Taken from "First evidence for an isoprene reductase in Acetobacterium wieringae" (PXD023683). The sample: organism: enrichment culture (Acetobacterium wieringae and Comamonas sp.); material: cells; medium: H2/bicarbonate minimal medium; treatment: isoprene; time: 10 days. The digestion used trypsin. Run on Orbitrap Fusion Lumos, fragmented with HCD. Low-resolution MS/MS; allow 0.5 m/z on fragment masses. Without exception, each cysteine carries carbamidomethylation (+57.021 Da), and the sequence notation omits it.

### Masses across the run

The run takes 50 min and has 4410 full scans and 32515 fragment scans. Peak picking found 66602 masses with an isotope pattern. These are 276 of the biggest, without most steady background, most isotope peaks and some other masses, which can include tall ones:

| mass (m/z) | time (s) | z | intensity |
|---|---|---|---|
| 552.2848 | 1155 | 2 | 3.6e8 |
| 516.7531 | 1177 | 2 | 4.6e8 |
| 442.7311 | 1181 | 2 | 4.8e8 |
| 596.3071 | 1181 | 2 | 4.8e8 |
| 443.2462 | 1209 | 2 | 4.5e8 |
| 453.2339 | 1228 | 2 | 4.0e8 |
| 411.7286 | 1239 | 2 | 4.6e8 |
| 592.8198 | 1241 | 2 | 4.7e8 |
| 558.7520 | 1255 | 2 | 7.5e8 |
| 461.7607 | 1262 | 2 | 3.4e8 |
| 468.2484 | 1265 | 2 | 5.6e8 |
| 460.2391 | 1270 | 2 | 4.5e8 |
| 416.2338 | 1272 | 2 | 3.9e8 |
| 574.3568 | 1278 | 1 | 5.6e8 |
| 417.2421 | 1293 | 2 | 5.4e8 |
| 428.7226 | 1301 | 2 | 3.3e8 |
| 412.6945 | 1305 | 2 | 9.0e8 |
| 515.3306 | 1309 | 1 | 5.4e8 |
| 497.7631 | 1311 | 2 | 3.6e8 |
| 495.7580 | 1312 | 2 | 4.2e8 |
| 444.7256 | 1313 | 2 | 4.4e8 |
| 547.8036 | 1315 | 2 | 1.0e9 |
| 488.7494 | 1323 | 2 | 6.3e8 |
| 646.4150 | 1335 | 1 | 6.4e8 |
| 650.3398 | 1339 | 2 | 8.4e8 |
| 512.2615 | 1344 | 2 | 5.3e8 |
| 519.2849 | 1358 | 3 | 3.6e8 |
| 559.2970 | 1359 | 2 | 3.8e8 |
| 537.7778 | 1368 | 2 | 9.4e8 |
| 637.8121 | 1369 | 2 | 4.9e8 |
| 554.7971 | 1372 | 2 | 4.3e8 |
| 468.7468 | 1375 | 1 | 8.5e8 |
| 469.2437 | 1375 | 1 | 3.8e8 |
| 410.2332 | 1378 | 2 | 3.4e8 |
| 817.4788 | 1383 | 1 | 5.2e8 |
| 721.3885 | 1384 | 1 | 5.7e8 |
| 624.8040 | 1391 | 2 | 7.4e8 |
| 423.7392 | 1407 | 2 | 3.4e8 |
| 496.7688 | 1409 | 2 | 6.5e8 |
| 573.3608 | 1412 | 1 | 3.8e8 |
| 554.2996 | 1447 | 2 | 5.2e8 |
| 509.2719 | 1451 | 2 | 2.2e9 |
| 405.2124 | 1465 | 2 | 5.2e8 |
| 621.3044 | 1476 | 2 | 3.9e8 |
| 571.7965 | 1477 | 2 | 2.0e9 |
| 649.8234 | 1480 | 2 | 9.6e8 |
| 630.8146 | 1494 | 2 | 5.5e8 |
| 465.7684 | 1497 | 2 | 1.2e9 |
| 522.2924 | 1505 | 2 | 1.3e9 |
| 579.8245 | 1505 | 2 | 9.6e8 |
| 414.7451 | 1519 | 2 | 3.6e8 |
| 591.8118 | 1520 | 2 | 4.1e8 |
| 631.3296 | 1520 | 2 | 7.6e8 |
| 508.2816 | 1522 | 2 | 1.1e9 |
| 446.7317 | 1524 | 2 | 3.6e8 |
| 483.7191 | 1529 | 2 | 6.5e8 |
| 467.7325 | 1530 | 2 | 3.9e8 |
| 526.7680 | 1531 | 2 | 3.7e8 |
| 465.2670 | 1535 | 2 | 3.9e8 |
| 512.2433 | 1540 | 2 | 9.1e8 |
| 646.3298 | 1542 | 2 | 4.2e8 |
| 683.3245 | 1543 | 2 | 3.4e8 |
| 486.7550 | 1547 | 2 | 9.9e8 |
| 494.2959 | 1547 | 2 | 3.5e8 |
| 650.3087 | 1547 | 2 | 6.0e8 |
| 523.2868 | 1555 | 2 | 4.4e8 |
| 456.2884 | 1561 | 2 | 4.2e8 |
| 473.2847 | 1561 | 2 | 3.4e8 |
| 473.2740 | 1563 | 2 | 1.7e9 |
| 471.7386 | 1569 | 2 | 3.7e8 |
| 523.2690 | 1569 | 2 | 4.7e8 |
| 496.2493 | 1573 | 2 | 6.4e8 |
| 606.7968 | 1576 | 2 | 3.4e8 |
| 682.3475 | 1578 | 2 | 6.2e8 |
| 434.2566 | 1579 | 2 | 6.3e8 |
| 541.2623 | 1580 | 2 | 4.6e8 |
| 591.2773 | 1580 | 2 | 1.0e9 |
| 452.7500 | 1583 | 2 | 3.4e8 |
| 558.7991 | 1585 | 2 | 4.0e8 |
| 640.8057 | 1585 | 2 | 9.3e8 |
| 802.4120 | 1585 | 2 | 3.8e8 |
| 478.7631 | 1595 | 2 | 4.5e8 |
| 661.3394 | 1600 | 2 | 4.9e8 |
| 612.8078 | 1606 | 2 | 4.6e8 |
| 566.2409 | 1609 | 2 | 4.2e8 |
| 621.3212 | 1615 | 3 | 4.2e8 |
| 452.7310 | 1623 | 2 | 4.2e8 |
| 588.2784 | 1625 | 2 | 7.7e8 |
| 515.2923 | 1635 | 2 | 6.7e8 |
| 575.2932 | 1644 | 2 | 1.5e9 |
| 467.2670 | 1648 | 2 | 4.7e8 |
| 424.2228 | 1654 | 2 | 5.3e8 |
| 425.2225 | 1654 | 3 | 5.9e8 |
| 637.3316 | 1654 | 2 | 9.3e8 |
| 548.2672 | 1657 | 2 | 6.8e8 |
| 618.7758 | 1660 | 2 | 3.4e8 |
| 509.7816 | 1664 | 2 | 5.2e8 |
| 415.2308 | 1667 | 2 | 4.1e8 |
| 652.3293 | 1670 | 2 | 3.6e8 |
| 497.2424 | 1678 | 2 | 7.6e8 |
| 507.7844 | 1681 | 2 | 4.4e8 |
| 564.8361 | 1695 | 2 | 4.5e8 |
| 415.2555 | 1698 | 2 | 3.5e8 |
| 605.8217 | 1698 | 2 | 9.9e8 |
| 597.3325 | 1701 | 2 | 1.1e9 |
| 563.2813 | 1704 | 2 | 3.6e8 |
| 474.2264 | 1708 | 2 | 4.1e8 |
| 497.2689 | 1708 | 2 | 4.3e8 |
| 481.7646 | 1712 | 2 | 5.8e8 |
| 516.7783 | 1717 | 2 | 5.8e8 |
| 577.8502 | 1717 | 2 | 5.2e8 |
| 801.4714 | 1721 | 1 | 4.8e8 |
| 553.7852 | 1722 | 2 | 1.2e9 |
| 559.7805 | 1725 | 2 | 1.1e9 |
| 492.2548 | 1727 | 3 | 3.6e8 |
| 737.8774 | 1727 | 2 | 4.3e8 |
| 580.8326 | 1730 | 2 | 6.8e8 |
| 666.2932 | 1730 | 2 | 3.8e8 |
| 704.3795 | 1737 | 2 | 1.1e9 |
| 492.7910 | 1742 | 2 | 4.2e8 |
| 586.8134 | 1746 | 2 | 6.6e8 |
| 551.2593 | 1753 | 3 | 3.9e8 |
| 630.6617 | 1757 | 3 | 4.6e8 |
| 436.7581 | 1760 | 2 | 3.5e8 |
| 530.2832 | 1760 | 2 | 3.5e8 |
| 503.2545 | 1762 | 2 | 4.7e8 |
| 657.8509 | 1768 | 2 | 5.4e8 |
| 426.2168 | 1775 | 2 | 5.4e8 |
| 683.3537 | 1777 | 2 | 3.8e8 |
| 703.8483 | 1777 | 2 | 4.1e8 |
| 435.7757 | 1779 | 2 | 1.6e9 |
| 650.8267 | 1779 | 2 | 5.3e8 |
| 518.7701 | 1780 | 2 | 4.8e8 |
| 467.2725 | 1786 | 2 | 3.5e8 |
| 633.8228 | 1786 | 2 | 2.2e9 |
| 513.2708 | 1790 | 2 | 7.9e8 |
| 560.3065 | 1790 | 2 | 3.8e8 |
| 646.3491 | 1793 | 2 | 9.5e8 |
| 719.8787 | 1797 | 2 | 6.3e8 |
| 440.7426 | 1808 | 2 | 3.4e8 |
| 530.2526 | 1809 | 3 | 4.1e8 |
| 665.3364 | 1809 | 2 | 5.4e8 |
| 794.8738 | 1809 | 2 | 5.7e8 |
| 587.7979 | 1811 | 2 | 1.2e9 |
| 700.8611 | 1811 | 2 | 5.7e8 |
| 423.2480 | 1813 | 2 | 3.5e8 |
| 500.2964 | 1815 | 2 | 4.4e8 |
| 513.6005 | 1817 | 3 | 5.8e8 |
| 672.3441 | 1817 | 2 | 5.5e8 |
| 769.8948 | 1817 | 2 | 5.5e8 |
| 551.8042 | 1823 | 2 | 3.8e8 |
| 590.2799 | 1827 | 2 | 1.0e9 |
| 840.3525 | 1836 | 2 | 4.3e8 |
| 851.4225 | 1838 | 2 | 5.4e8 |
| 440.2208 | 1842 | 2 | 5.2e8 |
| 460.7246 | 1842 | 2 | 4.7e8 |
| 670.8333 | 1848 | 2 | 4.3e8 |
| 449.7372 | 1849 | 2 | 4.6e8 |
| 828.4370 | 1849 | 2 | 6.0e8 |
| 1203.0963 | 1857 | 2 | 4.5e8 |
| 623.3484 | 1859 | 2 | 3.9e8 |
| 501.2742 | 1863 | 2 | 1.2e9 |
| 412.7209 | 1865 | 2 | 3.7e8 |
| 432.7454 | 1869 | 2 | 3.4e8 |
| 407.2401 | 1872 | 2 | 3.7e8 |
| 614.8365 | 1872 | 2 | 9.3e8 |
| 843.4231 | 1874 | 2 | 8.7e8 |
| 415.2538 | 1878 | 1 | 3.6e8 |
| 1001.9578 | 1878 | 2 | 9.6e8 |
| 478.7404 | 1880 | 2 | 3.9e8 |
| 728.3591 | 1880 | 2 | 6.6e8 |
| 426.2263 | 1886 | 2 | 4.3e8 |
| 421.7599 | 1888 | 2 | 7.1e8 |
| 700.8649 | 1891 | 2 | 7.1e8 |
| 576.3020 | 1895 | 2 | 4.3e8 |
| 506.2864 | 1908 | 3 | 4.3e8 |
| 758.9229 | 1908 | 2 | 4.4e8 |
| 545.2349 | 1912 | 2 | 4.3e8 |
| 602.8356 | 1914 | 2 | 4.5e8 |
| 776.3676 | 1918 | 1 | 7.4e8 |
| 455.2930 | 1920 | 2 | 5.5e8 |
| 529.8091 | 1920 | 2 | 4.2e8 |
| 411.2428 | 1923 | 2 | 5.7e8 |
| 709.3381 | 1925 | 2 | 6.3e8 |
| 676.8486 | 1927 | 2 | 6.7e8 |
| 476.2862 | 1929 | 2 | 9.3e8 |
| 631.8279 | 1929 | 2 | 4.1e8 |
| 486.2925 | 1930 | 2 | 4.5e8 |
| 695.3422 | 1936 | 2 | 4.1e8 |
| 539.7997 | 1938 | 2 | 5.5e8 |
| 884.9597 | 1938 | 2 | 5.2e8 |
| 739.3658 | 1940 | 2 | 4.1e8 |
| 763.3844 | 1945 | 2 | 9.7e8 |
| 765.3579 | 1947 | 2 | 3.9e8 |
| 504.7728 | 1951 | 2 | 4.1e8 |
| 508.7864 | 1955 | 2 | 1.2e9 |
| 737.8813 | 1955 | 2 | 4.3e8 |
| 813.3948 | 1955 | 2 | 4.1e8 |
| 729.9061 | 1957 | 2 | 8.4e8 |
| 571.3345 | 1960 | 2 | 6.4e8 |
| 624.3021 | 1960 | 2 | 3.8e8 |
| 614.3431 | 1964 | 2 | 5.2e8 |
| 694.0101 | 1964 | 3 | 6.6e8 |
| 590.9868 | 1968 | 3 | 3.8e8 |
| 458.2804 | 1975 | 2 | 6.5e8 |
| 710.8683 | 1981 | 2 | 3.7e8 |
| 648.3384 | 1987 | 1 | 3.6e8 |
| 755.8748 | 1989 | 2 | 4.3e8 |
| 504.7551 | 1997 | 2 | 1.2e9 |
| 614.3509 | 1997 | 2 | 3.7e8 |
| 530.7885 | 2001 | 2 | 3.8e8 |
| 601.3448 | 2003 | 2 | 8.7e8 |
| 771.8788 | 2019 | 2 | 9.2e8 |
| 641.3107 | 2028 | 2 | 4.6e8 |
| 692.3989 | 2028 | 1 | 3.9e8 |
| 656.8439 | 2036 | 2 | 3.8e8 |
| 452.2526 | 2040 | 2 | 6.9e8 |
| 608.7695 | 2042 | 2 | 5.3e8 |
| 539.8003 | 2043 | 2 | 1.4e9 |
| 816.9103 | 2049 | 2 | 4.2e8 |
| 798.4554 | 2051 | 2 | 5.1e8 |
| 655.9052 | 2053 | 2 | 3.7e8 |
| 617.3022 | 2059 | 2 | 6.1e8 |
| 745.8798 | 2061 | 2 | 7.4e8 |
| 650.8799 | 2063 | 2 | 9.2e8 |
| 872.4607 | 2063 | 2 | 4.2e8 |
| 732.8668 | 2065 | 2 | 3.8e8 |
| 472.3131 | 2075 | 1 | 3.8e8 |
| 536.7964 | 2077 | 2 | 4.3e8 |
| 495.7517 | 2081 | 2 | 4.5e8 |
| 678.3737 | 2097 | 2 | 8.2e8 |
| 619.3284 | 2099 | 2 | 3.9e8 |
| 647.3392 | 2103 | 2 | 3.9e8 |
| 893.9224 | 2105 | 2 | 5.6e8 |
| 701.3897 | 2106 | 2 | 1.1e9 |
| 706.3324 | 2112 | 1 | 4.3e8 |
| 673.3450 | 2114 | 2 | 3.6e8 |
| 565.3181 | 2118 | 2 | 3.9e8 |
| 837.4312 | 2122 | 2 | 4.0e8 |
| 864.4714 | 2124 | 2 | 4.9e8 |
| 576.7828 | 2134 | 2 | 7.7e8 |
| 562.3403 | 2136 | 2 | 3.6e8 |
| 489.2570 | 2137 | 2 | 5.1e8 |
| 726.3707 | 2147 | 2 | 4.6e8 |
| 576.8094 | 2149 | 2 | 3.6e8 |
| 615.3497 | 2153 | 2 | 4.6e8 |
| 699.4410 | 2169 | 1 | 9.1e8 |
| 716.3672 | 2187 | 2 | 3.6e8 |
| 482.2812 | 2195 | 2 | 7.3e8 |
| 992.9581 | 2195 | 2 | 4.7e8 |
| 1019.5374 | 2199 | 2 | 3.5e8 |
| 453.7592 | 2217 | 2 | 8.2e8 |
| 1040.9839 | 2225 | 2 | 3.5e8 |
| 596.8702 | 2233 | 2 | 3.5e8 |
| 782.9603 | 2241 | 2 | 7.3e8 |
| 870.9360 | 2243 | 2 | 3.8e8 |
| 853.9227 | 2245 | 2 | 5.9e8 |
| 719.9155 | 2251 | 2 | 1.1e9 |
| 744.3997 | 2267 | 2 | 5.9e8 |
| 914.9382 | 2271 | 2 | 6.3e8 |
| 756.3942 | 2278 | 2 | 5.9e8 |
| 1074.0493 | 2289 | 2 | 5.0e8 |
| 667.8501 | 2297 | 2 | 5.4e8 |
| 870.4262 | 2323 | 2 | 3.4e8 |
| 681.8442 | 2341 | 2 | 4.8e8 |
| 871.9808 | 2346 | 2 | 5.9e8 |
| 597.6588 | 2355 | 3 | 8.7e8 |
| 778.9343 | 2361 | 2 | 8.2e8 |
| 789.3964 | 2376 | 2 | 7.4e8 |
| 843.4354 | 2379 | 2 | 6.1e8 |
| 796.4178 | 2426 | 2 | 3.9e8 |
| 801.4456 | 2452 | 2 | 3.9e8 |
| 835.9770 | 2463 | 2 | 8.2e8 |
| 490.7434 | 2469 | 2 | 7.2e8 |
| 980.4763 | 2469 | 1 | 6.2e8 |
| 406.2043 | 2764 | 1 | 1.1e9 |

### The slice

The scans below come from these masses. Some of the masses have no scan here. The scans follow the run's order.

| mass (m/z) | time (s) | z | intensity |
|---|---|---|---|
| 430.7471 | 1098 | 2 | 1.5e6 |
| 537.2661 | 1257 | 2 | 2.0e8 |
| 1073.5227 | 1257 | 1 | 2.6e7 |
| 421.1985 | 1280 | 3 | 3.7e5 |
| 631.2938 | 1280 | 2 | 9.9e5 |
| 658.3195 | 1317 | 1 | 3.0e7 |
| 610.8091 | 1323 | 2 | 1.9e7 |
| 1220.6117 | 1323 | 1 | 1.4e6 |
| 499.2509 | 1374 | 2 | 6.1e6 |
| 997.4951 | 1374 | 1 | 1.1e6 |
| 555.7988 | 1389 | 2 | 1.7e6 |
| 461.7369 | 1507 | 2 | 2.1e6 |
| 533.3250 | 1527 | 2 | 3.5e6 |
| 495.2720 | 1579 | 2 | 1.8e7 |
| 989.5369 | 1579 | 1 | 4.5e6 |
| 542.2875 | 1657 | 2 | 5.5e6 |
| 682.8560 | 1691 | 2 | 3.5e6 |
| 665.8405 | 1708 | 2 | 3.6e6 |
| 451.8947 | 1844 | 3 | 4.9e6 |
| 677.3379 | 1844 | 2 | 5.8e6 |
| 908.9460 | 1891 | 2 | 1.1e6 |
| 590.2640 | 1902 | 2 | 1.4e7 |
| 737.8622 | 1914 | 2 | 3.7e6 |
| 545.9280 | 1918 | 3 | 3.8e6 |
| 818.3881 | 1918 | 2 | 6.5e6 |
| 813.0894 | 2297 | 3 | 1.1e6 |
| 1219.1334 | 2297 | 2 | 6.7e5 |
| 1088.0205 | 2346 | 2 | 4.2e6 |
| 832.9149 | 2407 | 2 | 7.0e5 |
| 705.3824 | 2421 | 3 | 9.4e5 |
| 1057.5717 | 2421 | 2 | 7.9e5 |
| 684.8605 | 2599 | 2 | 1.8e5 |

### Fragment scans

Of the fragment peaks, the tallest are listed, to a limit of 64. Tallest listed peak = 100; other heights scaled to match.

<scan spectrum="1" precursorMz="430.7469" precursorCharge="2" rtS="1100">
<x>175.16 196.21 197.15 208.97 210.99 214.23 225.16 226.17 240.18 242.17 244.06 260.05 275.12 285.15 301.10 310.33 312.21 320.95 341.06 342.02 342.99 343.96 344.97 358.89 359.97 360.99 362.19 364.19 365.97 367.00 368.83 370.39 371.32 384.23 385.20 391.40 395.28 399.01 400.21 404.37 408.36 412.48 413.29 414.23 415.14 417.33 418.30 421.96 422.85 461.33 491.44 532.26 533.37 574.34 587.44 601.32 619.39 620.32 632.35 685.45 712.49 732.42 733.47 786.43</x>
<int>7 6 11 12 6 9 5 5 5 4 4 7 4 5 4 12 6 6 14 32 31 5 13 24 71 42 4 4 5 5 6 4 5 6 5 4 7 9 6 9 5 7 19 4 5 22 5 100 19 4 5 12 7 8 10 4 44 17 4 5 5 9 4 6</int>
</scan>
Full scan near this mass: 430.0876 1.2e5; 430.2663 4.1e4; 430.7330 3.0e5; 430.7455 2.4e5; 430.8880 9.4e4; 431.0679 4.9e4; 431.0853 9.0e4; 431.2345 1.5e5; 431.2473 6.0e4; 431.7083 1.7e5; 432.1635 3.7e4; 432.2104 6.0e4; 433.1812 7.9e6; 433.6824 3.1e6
Interpretation: no confident match

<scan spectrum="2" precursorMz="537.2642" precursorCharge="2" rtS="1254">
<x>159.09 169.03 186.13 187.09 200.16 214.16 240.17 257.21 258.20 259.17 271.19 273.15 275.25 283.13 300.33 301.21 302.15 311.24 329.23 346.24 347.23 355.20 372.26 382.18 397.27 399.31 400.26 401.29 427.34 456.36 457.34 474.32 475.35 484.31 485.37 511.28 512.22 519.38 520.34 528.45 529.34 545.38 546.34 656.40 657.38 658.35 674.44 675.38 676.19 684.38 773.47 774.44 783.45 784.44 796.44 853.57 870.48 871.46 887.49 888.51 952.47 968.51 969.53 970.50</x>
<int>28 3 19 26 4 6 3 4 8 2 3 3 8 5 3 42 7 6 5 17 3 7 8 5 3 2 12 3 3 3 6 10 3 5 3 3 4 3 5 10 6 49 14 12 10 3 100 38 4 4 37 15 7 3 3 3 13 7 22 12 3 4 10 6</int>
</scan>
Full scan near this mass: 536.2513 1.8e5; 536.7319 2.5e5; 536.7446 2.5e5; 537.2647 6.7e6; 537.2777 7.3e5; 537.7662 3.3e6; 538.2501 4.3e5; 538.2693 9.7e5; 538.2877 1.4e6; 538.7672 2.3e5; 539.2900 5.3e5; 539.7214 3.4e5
Interpretation: DANVEAQAQK
Conf.: firm
Other contenders: none found
Peak annotations: y6 (674.44) | y5 (545.38) | b3 (301.21) | y6 iso1 (675.38) | y7 (773.47) | a2 (159.09) | b2 (187.09) | y8 (887.49) | y3 (346.24) | y7 iso1 (774.44) | y5 iso1 (546.34) | y8-NH3 (870.48) | b4 (400.26) | y8 iso1 (888.51) | y6-H2O (656.40) | y4 (474.32) | parent-H2O++ (528.45) | a4 (372.26) | y2-NH3 (258.20) | y2 (275.25) | y8-NH3 iso1 (871.46) | y4-NH3 (457.34) | b3-H2O (283.13) | b4-H2O (382.18) | b5-NH3 (512.22) | y2-H2O (257.21) | b4 iso1 (401.29) | y4-H2O (456.36) | y4 iso1 (475.35) | b5-H2O (511.28) | b2-H2O (169.03) | a3 (273.15)

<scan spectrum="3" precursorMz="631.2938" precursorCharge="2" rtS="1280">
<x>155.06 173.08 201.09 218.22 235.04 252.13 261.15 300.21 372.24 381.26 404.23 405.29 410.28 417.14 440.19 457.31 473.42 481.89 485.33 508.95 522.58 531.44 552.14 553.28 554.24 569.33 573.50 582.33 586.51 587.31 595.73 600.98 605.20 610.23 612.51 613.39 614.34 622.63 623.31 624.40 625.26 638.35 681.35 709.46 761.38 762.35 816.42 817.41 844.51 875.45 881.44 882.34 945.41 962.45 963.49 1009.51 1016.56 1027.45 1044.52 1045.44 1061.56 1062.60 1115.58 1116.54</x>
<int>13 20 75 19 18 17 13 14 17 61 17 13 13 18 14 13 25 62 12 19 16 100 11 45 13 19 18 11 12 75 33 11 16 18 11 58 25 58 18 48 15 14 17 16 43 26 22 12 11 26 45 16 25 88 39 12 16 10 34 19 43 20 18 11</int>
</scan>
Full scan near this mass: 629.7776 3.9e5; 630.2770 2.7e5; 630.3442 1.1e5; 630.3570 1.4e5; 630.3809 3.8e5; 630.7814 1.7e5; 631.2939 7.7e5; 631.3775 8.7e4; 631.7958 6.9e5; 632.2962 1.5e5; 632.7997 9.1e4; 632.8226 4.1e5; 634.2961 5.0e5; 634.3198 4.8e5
Interpretation: AEVSNHAGDYAK
Conf.: firm
Other contenders: none found
Peak annotations: y10++ (531.44) | y9 (962.45) | b2 (201.09) | y9++ (481.89) | y3 (381.26) | parent-H2O++ (622.63) | y6 (624.40) | b9 (881.44) | y5 (553.28) | y10 (1061.56) | y7 (761.38) | y9 iso1 (963.49) | b10 (1044.52) | y11++ (595.73) | y7 iso1 (762.35) | y8 (875.45) | y9-NH3 (945.41) | a2 (173.08) | y10 iso1 (1062.60) | b10 iso1 (1045.44) | y2 (218.22) | b11 (1115.58) | a7 (681.35) | b7 (709.46) | b9 iso1 (882.34) | y6 iso1 (625.26) | b6 (638.35) | b3 (300.21) | y5 iso1 (554.24) | b11 iso1 (1116.54) | b10-NH3 (1027.45)

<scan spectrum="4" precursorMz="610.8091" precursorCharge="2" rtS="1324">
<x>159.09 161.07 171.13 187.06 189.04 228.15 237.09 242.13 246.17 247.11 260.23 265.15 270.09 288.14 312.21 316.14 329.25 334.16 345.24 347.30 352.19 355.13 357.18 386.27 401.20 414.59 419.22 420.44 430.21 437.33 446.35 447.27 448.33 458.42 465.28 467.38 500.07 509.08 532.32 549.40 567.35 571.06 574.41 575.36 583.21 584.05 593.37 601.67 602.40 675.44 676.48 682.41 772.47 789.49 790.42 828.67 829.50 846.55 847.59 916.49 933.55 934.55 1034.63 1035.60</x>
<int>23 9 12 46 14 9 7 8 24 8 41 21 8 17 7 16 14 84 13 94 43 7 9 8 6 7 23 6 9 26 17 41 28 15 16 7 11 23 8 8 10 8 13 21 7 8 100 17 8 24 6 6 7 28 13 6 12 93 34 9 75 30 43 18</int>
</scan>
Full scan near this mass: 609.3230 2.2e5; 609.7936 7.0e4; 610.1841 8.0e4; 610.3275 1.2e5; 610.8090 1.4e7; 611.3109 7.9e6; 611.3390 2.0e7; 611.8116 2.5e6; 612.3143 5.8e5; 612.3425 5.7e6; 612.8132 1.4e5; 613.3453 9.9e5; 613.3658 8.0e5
Interpretation: GETSGNTQTVVK
Conf.: firm
Other contenders: none found
Peak annotations: y8 (846.55) | y9 (933.55) | b2 (187.06) | y10 (1034.63) | a3 (260.23) | y8 iso1 (847.59) | y9 iso1 (934.55) | y7 (789.49) | y2 (246.17) | y6 (675.44) | a2 (159.09) | y10 iso1 (1035.60) | parent-H2O++ (601.67) | y4 (446.35) | b3 (288.14) | y5 (574.41) | y7 iso1 (790.42) | y3 (345.24) | y8-NH3 (829.50) | b4-H2O (357.18) | y2-H2O (228.15) | y9-NH3 (916.49) | b3-H2O (270.09) | y7-H2O++ (386.27) | y7-NH3 (772.47) | y9++ (467.38) | y6 iso1 (676.48)

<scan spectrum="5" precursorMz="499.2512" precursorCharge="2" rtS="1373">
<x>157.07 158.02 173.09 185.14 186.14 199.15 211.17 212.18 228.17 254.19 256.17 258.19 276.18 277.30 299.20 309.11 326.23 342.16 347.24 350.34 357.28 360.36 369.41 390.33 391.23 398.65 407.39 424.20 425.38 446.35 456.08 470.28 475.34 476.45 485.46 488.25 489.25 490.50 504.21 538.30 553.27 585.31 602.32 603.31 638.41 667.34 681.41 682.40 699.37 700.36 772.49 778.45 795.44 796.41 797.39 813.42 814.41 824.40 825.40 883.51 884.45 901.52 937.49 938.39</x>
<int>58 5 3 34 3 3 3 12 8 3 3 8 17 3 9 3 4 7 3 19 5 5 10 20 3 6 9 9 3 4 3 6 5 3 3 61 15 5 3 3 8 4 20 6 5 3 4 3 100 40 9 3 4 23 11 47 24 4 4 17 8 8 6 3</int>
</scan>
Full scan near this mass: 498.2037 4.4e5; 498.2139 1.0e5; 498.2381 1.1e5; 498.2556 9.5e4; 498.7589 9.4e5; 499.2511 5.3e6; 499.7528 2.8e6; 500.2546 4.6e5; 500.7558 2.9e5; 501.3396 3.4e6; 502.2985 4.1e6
Interpretation: ALNPNPDEK
Conf.: firm
Other contenders: none found
Peak annotations: y6 (699.37) | y4 (488.25) | a2 (157.07) | y7 (813.42) | y6 iso1 (700.36) | b2 (185.14) | y7 iso1 (814.41) | y7-NH3 (796.41) | y5 (602.32) | y6++ (350.34) | y2 (276.18) | y4 iso1 (489.25) | y7-NH3 iso1 (797.39) | b3 (299.20) | y7++ (407.39) | y2-H2O (258.19) | y5 iso1 (603.31) | y4-H2O (470.28) | y5-NH3 (585.31) | y6-H2O (681.41) | y7-H2O (795.44) | y3 (391.23)

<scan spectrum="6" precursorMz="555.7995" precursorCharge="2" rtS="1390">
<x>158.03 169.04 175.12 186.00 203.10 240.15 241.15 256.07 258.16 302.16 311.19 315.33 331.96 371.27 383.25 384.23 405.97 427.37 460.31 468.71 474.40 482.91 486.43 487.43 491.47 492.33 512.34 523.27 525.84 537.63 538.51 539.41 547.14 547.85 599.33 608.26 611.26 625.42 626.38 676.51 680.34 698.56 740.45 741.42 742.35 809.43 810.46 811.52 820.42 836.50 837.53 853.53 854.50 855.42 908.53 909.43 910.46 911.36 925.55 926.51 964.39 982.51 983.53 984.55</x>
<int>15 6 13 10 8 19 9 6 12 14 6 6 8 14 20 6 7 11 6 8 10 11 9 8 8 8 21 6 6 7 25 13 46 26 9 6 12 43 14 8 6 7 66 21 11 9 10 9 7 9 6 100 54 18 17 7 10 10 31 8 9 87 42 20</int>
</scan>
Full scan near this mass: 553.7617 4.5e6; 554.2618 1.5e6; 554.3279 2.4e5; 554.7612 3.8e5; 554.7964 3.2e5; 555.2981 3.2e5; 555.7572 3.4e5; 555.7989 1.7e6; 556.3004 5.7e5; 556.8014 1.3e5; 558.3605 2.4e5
Interpretation: KEIDIEHAR
Conf.: firm
Other contenders: none found
Peak annotations: y7 (853.53) | y8 (982.51) | y6 (740.45) | y7 iso1 (854.50) | parent-H2O++ (547.14) | y5 (625.42) | y8 iso1 (983.53) | y6 iso1 (741.42) | y4 (512.34) | y3 (383.25) | b2-H2O (240.15) | a8 (908.53) | y5 iso1 (626.38) | b3 (371.27) | y1 (175.12) | b2 (258.16) | y7++ (427.37) | b4 (486.43) | b5 (599.33) | y7-NH3 (836.50) | y5-NH3 (608.26) | y3 iso1 (384.23)

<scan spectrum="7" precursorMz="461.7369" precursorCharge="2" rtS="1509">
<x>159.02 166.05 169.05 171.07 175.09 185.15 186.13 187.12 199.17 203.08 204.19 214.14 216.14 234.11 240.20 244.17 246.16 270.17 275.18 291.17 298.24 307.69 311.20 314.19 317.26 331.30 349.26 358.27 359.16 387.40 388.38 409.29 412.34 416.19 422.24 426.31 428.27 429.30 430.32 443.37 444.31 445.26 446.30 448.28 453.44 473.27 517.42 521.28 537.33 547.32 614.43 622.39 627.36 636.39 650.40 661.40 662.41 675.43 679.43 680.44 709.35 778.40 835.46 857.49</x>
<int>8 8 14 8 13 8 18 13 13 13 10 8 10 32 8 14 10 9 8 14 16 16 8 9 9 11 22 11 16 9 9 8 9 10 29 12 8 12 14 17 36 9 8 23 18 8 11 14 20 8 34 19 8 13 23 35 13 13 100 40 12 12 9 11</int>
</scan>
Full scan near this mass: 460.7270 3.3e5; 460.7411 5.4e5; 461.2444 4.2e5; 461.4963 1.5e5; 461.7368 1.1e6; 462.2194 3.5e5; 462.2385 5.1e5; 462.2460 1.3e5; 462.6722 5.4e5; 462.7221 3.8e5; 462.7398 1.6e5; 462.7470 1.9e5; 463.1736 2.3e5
Interpretation: SGVGTVMGSK
Conf.: firm
Other contenders: none found
Peak annotations: y7 (679.43) | y7 iso1 (680.44) | a8 or y7-H2O (661.40) | b7-H2O (614.43) | y2 (234.11) | y4 (422.24) | y6 (622.39) | b3 (244.17) | y3 (291.17) | y5 (521.28) | y8 (778.40) | a3 or y2-H2O (216.14) | y9 (835.46) | y9-H2O++ (409.29)

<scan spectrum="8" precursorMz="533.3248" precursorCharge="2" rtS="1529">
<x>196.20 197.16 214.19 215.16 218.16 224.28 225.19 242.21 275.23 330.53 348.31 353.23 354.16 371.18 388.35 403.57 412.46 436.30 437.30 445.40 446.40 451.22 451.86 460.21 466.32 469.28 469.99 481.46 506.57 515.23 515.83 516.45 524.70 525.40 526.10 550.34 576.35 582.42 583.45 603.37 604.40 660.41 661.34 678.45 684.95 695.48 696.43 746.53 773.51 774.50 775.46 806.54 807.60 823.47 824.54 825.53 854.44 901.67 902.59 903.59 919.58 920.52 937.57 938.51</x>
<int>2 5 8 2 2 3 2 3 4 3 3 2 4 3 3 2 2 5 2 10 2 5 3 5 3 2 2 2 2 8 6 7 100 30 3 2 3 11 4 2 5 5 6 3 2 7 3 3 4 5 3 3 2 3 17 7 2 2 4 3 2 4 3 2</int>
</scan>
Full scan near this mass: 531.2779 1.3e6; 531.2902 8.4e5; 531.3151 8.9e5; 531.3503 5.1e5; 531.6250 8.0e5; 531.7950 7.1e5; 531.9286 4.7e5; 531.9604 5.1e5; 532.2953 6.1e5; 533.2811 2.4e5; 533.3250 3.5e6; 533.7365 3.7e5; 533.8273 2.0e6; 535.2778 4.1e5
Interpretation: QLEIHGLKK
Conf.: firm
Other contenders: none found
Peak annotations: parent-H2O++ (524.70) | y7 (824.54) | y5 (582.42) | y4 (445.40) | a2 (214.19) | y7 iso1 (825.53) | y6 (695.48) | b6-NH3 (661.34) | b7-NH3 (774.50) | b5-NH3 (604.40) | b6-H2O (660.41) | b7-H2O (773.51) | b3-NH3 (354.16) | b8-NH3 (902.59) | y2 (275.23) | y5 iso1 (583.45) | y8 (937.57) | b2 (242.21) | y7-H2O (806.54) | y6 iso1 (696.43) | y3 (388.35) | b4-H2O (466.32) | b7-NH3 iso1 (775.46) | b3 (371.18) | y4 iso1 (446.40) | y8 iso1 (938.51) | b3-H2O (353.23) | b5-H2O (603.37)

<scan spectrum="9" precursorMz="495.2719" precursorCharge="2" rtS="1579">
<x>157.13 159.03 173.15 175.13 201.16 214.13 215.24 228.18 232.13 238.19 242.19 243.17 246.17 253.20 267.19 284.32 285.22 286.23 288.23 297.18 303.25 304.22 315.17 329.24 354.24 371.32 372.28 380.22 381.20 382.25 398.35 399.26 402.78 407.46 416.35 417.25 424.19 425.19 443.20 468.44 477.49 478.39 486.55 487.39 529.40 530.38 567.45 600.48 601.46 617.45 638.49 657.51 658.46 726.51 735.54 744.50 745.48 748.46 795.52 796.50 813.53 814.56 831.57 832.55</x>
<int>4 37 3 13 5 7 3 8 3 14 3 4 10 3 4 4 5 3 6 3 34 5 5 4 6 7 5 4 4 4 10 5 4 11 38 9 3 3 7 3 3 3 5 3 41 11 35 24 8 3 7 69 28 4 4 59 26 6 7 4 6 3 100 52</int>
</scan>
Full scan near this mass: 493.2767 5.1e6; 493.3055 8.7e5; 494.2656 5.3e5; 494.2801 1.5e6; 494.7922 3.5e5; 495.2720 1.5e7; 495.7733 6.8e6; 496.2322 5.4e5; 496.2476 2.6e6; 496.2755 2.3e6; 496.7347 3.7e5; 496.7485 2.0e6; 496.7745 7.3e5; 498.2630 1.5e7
Interpretation: SASSGALIGAR
Conf.: firm
Other contenders: none found
Peak annotations: y9 (831.57) | y7 (657.51) | y8 (744.50) | y9 iso1 (832.55) | y5 (529.40) | y4 (416.35) | b2 (159.03) | y3 (303.25) | y7 iso1 (658.46) | y8 iso1 (745.48) | y6 (600.48) | y1 (175.13) | y5 iso1 (530.38) | y9-H2O++ (407.46) | b3 or y2 (246.17) | y4-H2O (398.35) | y4 iso1 (417.25) | b3-H2O or y2-H2O (228.18) | y6 iso1 (601.46) | y9-H2O (813.53) | y3-H2O (285.22) | b4-H2O (315.17) | y1-H2O (157.13)

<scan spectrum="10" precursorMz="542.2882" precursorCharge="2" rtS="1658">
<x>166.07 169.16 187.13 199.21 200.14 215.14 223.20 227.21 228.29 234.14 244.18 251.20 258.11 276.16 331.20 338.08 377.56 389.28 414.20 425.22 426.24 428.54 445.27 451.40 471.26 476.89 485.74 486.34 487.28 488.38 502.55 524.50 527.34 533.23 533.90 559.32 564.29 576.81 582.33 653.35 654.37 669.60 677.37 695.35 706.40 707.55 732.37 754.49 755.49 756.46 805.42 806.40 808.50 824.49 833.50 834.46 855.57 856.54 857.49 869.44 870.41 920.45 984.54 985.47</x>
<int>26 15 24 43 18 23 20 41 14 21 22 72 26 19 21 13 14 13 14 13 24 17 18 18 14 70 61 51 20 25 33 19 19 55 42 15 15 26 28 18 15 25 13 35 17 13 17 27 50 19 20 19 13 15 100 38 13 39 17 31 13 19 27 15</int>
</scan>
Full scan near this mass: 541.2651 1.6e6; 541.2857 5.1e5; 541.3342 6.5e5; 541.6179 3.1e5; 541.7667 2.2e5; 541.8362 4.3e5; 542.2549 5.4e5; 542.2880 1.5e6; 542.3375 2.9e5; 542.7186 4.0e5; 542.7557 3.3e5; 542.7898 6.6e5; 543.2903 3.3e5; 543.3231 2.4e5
Interpretation: LHTDDLLEK
Conf.: firm
Other contenders: none found
Peak annotations: y7 (833.50) | b2 (251.20) | y8++ (485.74) | parent-H2O++ (533.23) | y7 iso1 (834.46) | b6 (695.35) | y4 (502.55) | b5 (582.33) | a2 (223.20) | y2 (276.16) | y6 (732.37) | b5-H2O (564.29) | y3 (389.28) | b7 (808.50) | b6-H2O (677.37)

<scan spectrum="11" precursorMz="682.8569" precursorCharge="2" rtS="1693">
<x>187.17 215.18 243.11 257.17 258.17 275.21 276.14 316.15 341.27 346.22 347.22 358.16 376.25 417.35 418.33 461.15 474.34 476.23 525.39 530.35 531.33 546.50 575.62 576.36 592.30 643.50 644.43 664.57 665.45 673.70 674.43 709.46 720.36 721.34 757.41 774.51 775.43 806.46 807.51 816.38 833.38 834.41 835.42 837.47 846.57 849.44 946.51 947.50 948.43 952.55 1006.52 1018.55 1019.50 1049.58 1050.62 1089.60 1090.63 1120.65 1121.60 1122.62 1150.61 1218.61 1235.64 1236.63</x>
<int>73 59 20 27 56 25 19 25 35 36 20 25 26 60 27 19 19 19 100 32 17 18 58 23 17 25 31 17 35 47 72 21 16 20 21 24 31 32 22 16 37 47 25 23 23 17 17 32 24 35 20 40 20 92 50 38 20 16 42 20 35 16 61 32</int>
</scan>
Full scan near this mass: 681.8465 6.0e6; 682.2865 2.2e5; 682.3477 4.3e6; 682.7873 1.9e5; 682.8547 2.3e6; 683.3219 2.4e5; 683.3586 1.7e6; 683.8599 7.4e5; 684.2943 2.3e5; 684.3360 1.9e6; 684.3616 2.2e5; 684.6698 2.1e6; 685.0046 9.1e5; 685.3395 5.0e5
Interpretation: TLTPDQYAVTQK
Conf.: firm
Other contenders: none found
Peak annotations: y9++ (525.39) | y9 (1049.58) | a2 (187.17) | b2 (215.18) | y9 iso1 (1050.62) | parent-H2O++ (673.70) | y10 (1150.61) | y8 (952.55) | y2-H2O (257.17) | y3 (376.25) | y3-H2O (358.16) | b3 (316.15) | y2 (275.21) | y7 (837.47) | y6 (709.46) | y5 (546.50) | b11 (1218.61)

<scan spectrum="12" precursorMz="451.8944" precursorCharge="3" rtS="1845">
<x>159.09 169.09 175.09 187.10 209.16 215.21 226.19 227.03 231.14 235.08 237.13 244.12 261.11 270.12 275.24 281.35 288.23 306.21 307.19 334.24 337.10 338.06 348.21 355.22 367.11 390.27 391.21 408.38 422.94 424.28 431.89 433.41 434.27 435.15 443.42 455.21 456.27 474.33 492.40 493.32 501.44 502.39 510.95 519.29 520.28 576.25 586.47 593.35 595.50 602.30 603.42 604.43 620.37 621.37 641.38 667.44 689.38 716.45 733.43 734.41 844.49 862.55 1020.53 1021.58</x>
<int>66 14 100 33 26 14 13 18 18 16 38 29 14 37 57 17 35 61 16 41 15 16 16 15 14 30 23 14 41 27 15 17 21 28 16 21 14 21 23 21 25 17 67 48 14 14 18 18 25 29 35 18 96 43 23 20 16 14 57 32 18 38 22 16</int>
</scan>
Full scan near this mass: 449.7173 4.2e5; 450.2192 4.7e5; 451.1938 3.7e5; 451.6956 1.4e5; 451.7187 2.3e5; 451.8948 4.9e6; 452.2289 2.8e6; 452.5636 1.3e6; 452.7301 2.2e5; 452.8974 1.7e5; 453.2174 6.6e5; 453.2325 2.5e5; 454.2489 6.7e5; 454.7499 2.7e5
Interpretation: FWGTELTEDKK
Conf.: firm
Other contenders: none found
Peak annotations: y5 (620.37) | y9++ (510.95) | imm(W) (159.09) | a2 (306.21) | y2 (275.24) | y6 (733.43) | y4 (519.29) | y5 iso1 (621.37) | b2 (334.24) | y7 (862.55) | y7+++ (288.23) | y3 (390.27) | b4 (492.40) | y9 (1020.53) | y7-H2O (844.49) | y9 iso1 (1021.58) | y7++ (431.89) | y6-NH3 or b6-H2O (716.45) | y4 iso1 (520.28)

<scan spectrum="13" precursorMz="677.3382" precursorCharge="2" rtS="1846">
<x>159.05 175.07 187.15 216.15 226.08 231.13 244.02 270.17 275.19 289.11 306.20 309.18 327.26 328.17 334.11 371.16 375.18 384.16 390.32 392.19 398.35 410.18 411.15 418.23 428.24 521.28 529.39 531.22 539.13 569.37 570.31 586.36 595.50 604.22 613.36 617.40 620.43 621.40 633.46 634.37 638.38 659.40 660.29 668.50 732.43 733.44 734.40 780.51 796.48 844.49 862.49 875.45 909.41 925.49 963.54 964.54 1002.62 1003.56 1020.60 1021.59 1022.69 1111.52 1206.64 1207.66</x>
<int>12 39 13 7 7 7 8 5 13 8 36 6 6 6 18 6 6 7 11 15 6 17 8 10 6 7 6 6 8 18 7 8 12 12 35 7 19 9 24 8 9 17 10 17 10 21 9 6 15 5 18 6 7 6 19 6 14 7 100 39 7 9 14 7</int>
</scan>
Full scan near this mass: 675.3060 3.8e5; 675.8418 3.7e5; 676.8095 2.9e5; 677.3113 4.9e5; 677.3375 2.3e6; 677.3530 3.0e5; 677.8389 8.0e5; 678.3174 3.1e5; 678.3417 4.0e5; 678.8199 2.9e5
The same neutral mass as scan 12, at another charge and at about the same time. The peaks in common include scan 12's b2, y2, y3, y5, y6, y7 and y9.
Interpretation: FWGTELTEDKK
Conf.: firm
Other contenders: none found
Peak annotations: y9 (1020.60) | y9 iso1 (1021.59) | a2 (306.20) | y6 (733.44) | y5 (620.43) | y8 (963.54) | b2 (334.11) | y7 (862.49) | parent-H2O++ (668.50) | y9-H2O (1002.62) | y10 (1206.64) | y2 (275.19) | imm(W) (159.05) | y3 (390.32) | b6 (734.40) | y7-H2O (844.49)

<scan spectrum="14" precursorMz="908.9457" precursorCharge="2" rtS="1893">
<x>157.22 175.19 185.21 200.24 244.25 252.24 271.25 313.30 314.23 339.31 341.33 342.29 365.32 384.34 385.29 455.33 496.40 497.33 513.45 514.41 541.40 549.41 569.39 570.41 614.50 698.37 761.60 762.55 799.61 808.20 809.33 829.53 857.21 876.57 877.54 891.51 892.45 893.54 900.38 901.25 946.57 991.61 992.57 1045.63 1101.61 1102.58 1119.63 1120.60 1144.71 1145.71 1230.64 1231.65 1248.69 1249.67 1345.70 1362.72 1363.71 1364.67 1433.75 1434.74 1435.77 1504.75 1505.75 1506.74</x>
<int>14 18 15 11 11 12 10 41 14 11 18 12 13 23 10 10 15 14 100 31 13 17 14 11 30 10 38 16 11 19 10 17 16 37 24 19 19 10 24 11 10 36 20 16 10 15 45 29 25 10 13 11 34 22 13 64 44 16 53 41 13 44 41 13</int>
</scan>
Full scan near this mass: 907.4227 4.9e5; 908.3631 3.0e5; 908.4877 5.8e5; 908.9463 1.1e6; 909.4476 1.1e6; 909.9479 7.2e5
Interpretation: ALQAANEQDDFTPLQR
Conf.: firm
Other contenders: none found
Peak annotations: y4 (513.45) | y11 (1362.72) | y12 (1433.75) | y9 (1119.63) | y11 iso1 (1363.71) | y13 (1504.75) | y12 iso1 (1434.74) | y13 iso1 (1505.75) | b3 (313.30) | y6 (761.60) | y7 (876.57) | y8 (991.61) | y10 (1248.69) | y4 iso1 (514.41) | y5 (614.50) | y9 iso1 (1120.60) | y7 iso1 (877.54) | parent-H2O++ (900.38) | b4 (384.34) | y10 iso1 (1249.67) | y8 iso1 (992.57) | y1 (175.19) | y6 iso1 (762.55) | y9-NH3 (1102.58) | b2 (185.21) | y4-NH3 or y8++ (496.40) | b6 (569.39) | a2 or y1-H2O (157.22) | y10-H2O (1230.64) | a6 (541.40) | y11-NH3 (1345.70) | y9-H2O (1101.61) | b7 (698.37) | b5 (455.33)

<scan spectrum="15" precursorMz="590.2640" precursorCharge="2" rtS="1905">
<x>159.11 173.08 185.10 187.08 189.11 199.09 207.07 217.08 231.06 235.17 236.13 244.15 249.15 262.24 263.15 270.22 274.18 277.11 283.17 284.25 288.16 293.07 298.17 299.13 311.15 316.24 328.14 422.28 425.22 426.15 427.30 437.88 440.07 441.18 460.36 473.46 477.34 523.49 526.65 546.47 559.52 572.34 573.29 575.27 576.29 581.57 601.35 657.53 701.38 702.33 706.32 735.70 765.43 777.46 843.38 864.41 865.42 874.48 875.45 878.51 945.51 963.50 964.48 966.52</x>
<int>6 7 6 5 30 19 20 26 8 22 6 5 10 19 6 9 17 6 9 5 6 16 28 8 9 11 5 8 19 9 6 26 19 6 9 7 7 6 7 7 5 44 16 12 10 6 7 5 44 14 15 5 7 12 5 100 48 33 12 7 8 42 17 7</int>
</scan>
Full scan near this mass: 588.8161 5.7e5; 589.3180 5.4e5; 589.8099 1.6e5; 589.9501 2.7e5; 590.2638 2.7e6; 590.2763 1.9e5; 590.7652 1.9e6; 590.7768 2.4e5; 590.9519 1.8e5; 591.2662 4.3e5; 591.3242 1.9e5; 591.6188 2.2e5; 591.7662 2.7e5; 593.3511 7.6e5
Interpretation: DTVYEFYDK
Conf.: firm
Other contenders: none found
Peak annotations: y6 (864.41) | y6 iso1 (865.42) | y4 (572.34) | y5 (701.38) | y7 (963.50) | a2 (189.11) | b3-H2O (298.17) | b2 (217.08) | y3 (425.22) | b2-H2O (199.09) | y2 (262.24) | y7 iso1 (964.48) | y4 iso1 (573.29) | y5 iso1 (702.33) | b3 (316.24) | y7-H2O (945.51) | a3 (288.16) | y2-H2O (244.15)

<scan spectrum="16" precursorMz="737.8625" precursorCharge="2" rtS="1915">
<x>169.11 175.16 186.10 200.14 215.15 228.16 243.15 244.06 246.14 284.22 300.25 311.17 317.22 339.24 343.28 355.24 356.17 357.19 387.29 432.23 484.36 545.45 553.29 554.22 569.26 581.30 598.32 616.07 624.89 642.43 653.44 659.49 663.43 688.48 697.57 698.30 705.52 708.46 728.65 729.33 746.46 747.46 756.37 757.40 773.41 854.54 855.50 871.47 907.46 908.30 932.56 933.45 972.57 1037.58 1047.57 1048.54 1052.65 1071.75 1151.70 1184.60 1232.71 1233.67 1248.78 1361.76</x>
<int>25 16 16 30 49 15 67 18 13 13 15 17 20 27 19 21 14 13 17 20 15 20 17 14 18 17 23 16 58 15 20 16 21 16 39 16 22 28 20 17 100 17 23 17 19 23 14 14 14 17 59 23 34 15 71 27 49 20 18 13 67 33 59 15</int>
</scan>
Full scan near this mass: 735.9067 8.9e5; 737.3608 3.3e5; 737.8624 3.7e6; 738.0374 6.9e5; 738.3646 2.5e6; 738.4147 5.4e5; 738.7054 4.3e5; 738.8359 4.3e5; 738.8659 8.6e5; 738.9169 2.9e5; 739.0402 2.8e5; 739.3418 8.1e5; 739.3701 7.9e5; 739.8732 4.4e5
Interpretation: IEGQDWSNIDAVK
Conf.: firm
Other contenders: none found
Peak annotations: y7 (746.46) | y9 (1047.57) | y11 (1232.71) | b2 (243.15) | y8 (932.56) | a2 (215.15) | y11 iso1 (1233.67) | y9 iso1 (1048.54) | y8 iso1 (933.45) | y3 (317.22) | y5 (545.45) | y4 (432.23) | y7 iso1 (747.46) | b6 (729.33) | y6 (659.49) | y2-H2O (228.16) | y6-NH3 (642.43) | b3 (300.25) | y12 (1361.76) | y2 (246.14)

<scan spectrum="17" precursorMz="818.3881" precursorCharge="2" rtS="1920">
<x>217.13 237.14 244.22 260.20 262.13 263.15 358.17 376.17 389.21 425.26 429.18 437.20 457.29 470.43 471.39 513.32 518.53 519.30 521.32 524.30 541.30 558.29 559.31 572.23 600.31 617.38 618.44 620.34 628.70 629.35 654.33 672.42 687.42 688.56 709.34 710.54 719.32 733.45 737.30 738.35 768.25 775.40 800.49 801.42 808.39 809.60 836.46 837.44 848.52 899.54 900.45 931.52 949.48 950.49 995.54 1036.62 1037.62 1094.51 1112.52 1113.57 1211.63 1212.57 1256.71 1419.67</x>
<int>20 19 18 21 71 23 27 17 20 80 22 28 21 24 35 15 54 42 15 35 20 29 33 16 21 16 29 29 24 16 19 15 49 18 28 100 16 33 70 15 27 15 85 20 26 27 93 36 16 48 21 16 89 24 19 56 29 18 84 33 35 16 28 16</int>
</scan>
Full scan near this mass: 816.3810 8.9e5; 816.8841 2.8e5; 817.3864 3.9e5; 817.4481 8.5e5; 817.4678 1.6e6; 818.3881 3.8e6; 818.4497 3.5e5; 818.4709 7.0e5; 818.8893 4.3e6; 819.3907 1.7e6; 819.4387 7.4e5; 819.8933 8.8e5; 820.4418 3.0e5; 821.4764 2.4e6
Interpretation: TDYGYHVIYVYDK
Conf.: firm
Other contenders: none found
Peak annotations: y11++ (710.54) | b7 (836.46) | b8 (949.48) | y6 (800.49) | b9 (1112.52) | y3 (425.26) | y2 (262.13) | b6 (737.30) | y8 (1036.62) | y5 (687.42) | y7 (899.54) | b7 iso1 (837.44) | b10 (1211.63) | y4 (524.30) | b9 iso1 (1113.57) | y8 iso1 (1037.62) | y10 (1256.71) | b4 (437.20) | a6 (709.34) | parent-H2O++ (809.60) | a7 (808.39) | b8 iso1 (950.49) | b5 (600.31) | y7 iso1 (900.45) | y6 iso1 (801.42) | b2 (217.13) | y2-H2O (244.22) | b9-H2O (1094.51) | y5 iso1 (688.56) | b6-H2O (719.32) | b10 iso1 (1212.57) | a5 (572.23) | y11 (1419.67) | b8-H2O (931.52) | b6 iso1 (738.35)

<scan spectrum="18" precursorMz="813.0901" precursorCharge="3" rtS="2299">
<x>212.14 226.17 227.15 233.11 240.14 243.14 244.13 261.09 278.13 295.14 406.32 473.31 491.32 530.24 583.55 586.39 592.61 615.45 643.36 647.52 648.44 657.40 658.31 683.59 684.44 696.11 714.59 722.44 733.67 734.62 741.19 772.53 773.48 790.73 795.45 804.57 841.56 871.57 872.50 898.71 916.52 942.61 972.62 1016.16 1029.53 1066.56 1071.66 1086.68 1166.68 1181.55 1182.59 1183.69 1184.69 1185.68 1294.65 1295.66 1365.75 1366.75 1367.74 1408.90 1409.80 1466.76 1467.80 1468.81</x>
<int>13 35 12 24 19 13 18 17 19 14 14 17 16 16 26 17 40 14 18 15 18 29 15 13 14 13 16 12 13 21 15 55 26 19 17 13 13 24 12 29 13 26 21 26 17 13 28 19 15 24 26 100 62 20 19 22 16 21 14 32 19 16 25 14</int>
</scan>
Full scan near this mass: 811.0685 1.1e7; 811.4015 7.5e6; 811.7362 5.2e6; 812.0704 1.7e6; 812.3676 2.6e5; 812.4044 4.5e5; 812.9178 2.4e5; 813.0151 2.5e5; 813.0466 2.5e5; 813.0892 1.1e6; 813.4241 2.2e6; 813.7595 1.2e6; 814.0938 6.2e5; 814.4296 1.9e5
Interpretation: ASVEPTTTELPQPNTVDAILNAR
Conf.: good
Other contenders: none found
Peak annotations: y11 or y22++ (1183.69) | y7 (772.53) | y11++ (592.61) | y13 (1408.90) | y6 (657.40) | y7 iso1 (773.48) | y11-H2O++ (583.55) | y8 (871.57) | y9 (972.62) | y13 iso1 (1409.80) | y10 (1086.68) | b3-H2O (240.14) | y5 (586.39) | y4 (473.31) | b10 (1029.53) | y6 iso1 (658.31) | y11-NH3 (1166.68) | y12-H2O++ (647.52) | b9 (916.52) | y13-H2O++ (696.11) | b14++ (733.67) | y8 iso1 (872.50)

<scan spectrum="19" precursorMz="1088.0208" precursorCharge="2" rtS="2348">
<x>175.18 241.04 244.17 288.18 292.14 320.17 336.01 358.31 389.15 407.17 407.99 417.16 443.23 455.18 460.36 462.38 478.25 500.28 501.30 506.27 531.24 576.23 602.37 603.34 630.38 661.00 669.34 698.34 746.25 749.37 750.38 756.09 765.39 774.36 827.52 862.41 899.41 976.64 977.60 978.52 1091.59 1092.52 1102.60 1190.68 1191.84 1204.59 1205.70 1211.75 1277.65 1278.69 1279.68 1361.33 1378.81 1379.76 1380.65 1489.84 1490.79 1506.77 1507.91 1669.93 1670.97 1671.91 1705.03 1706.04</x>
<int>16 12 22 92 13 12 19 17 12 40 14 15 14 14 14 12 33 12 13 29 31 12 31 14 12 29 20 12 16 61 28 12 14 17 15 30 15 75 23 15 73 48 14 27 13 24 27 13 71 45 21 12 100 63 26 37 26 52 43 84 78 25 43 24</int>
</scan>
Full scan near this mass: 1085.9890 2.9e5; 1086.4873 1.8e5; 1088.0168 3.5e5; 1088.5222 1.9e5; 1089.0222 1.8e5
Interpretation: ADYGVYQTSVDNIFAAGDIR
Conf.: firm
Other contenders: none found
Peak annotations: y13 (1378.81) | y2 (288.18) | y15 (1669.93) | y15 iso1 (1670.97) | y9 (976.64) | y10 (1091.59) | y12 (1277.65) | y13 iso1 (1379.76) | y7 (749.37) | y14 (1506.77) | y10 iso1 (1092.52) | y12 iso1 (1278.69) | y14 iso1 (1507.91) | b4 (407.17) | a5 (478.25) | y6 (602.37) | y5 (531.24) | y8 (862.41) | b5 (506.27) | y7 iso1 (750.38) | y11 (1190.68) | y9 iso1 (977.60) | b6 (669.34) | y1 (175.18) | y4-NH3 (443.23) | y6 iso1 (603.34) | b4 iso1 (407.99) | y4 (460.36) | y11 iso1 (1191.84) | y12-H2O++ (630.38) | b4-H2O (389.15)

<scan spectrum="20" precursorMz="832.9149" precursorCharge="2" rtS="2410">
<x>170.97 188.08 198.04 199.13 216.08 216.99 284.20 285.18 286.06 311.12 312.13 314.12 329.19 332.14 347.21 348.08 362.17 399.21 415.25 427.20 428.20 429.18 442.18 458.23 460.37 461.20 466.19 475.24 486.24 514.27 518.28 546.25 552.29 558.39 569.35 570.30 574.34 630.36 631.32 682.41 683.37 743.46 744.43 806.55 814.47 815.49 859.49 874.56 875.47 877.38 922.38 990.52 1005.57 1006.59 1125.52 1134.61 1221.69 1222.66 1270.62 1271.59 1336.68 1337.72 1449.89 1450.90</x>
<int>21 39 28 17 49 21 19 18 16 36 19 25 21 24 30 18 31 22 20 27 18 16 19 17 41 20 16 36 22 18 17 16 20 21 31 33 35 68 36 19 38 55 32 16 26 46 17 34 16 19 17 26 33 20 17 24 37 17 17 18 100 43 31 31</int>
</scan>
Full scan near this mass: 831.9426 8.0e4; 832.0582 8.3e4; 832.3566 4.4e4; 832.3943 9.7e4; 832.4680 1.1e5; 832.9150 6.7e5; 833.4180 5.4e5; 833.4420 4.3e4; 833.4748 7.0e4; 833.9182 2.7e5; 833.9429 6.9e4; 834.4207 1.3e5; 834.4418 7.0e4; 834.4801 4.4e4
Interpretation: NTIDSEMMLGLIAEK
Conf.: firm
Other contenders: none found
Peak annotations: y12 (1336.68) | y6 (630.36) | y7 (743.46) | b2 (216.08) | y12 iso1 (1337.72) | y4 (460.37) | a2 (188.08) | y11 (1221.69) | b3-H2O (311.12) | y6 iso1 (631.32) | y8 (874.56) | y9 (1005.57) | y7 iso1 (744.43) | y13 (1449.89) | y13 iso1 (1450.90) | y3 (347.21) | b2-H2O (198.04) | b4-NH3 (427.20) | y10 (1134.61) | b3 (329.19) | y9 iso1 (1006.59) | b5-NH3 (514.27) | y11 iso1 (1222.66) | b8 (922.38) | y8 iso1 (875.47)

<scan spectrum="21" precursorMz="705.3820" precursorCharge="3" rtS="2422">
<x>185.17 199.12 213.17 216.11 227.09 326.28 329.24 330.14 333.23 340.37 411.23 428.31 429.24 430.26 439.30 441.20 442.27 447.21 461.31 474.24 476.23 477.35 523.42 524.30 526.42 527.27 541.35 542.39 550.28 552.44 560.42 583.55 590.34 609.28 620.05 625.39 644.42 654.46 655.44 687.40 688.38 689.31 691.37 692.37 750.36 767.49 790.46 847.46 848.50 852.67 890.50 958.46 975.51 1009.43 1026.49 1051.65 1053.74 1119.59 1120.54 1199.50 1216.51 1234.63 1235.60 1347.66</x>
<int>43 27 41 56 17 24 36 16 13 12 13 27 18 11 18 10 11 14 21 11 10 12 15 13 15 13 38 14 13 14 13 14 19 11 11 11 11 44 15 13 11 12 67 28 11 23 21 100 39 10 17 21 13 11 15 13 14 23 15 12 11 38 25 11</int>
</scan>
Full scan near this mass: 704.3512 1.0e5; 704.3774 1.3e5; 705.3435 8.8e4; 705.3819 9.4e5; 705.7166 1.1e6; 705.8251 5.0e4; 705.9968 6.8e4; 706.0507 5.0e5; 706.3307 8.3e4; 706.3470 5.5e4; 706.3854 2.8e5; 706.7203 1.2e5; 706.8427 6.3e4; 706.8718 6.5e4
Interpretation: SQIVLILIDGSQGVTEQDAK
Conf.: firm
Other contenders: none found
Peak annotations: y8 (847.46) | y6 (691.37) | b2 (216.11) | b6 (654.46) | y8 iso1 (848.50) | b5 (541.35) | y12 (1234.63) | b3 (329.24) | y6 iso1 (692.37) | b4 (428.31) | b2-NH3 (199.12) | y12 iso1 (1235.60) | b7 (767.49) | y11 (1119.59) | y4 (461.31) | y9-NH3 (958.46) | y7 (790.46) | y5 (590.34) | b6 iso1 (655.44) | y11 iso1 (1120.54) | b5 iso1 (542.39) | y3 (333.23) | y11++ (560.42) | b4-NH3 (411.23) | y9 (975.51) | y13 (1347.66) | b12-H2O++ (625.39) | a8 (852.67)

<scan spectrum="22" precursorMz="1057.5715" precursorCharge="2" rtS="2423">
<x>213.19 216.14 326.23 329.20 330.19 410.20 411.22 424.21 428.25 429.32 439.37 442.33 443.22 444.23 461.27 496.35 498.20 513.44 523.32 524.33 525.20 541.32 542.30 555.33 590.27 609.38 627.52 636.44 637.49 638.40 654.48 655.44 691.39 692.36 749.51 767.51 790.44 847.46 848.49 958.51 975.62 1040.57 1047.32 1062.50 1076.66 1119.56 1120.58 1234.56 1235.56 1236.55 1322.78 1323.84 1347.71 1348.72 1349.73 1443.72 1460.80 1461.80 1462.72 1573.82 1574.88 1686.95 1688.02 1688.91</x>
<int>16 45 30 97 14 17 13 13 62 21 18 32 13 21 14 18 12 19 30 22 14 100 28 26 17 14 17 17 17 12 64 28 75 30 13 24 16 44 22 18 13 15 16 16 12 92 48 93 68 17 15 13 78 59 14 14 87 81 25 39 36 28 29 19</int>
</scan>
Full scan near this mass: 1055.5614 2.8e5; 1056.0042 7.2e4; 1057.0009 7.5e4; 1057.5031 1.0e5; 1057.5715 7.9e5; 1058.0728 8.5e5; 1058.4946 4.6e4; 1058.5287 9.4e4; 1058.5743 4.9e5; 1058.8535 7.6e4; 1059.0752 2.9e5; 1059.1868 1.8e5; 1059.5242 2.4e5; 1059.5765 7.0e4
The same neutral mass as scan 21, at another charge and at about the same time. Recurring here: scan 21's y5, y6, y7, y8, y9, y11, y12 and y13.
Interpretation: SQIVLILIDGSQGVTEQDAK
Conf.: firm
Other contenders: none found
Peak annotations: b5 (541.32) | b3 (329.20) | y12 (1234.56) | y11 (1119.56) | y14 (1460.80) | y14 iso1 (1461.80) | y13 (1347.71) | y6 (691.39) | y12 iso1 (1235.56) | b6 (654.48) | b4 (428.25) | y13 iso1 (1348.72) | y11 iso1 (1120.58) | b2 (216.14) | y8 (847.46) | y15 (1573.82) | y15 iso1 (1574.88) | b5-H2O (523.32) | y6 iso1 (692.36) | y16 iso1 (1688.02) | b6 iso1 (655.44) | y16 (1686.95) | b5 iso1 (542.30) | b7 (767.51) | y8 iso1 (848.49) | b4 iso1 (429.32) | y4-NH3 (444.23) | a5 (513.44) | y9-NH3 (958.51) | b6-H2O (636.44) | b4-H2O (410.20) | y5 (590.27) | y7 (790.44) | y10 (1062.50) | y14-NH3 (1443.72) | y4 (461.27) | b7-H2O (749.51) | y9 (975.62)

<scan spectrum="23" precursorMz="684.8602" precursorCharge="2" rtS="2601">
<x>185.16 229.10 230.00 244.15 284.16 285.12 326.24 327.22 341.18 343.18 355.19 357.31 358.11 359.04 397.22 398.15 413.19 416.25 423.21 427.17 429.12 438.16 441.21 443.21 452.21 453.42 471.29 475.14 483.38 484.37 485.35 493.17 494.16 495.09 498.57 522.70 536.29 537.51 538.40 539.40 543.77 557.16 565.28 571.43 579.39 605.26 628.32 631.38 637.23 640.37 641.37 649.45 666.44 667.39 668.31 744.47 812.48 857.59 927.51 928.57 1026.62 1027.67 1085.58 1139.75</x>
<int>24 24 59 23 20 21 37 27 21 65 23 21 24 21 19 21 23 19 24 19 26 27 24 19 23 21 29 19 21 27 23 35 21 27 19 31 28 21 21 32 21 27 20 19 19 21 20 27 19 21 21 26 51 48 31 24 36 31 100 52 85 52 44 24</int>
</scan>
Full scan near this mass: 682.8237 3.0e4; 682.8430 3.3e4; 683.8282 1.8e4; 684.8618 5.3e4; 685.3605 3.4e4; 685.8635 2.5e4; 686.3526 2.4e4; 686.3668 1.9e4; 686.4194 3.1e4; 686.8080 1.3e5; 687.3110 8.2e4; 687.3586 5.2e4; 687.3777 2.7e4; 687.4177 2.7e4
Interpretation: NDLVDYLITFR
Conf.: firm
Other contenders: none found
Peak annotations: y7 (927.51) | y8 (1026.62) | b3 (343.18) | b2 (230.00) | y7 iso1 (928.57) | y8 iso1 (1027.67) | b3-NH3 (326.24) | y6 (812.48) | y4 (536.29) | y5-H2O (631.38) | b5 (557.16) | y5 (649.45) | y9 (1139.75) | y3 (423.21)

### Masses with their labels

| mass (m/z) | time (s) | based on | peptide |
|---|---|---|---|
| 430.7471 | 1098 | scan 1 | no label |
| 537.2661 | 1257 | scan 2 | DANVEAQAQK |
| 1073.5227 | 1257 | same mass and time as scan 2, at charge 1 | DANVEAQAQK |
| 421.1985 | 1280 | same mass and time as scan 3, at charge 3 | AEVSNHAGDYAK |
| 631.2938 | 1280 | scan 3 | AEVSNHAGDYAK |
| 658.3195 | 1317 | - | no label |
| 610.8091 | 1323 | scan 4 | GETSGNTQTVVK |
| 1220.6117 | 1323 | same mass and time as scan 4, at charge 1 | GETSGNTQTVVK |
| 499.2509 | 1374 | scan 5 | ALNPNPDEK |
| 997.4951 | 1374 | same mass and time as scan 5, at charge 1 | ALNPNPDEK |
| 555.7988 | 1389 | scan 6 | KEIDIEHAR |
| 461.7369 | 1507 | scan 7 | SGVGTVMGSK |
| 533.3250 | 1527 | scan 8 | QLEIHGLKK |
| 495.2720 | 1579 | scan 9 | SASSGALIGAR |
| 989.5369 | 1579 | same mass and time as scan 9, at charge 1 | SASSGALIGAR |
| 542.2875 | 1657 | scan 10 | LHTDDLLEK |
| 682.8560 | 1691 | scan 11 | TLTPDQYAVTQK |
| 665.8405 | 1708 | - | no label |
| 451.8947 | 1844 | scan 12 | FWGTELTEDKK |
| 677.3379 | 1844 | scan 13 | FWGTELTEDKK |
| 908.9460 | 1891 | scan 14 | ALQAANEQDDFTPLQR |
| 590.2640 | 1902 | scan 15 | DTVYEFYDK |
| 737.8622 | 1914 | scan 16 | IEGQDWSNIDAVK |
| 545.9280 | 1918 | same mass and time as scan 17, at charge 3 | TDYGYHVIYVYDK |
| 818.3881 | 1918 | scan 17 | TDYGYHVIYVYDK |
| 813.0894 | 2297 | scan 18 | ASVEPTTTELPQPNTVDAILNAR |
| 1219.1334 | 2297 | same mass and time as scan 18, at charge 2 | ASVEPTTTELPQPNTVDAILNAR |
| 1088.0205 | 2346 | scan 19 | ADYGVYQTSVDNIFAAGDIR |
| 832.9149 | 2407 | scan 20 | NTIDSEMMLGLIAEK |
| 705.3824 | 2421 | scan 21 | SQIVLILIDGSQGVTEQDAK |
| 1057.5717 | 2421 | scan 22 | SQIVLILIDGSQGVTEQDAK |
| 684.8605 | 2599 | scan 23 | NDLVDYLITFR |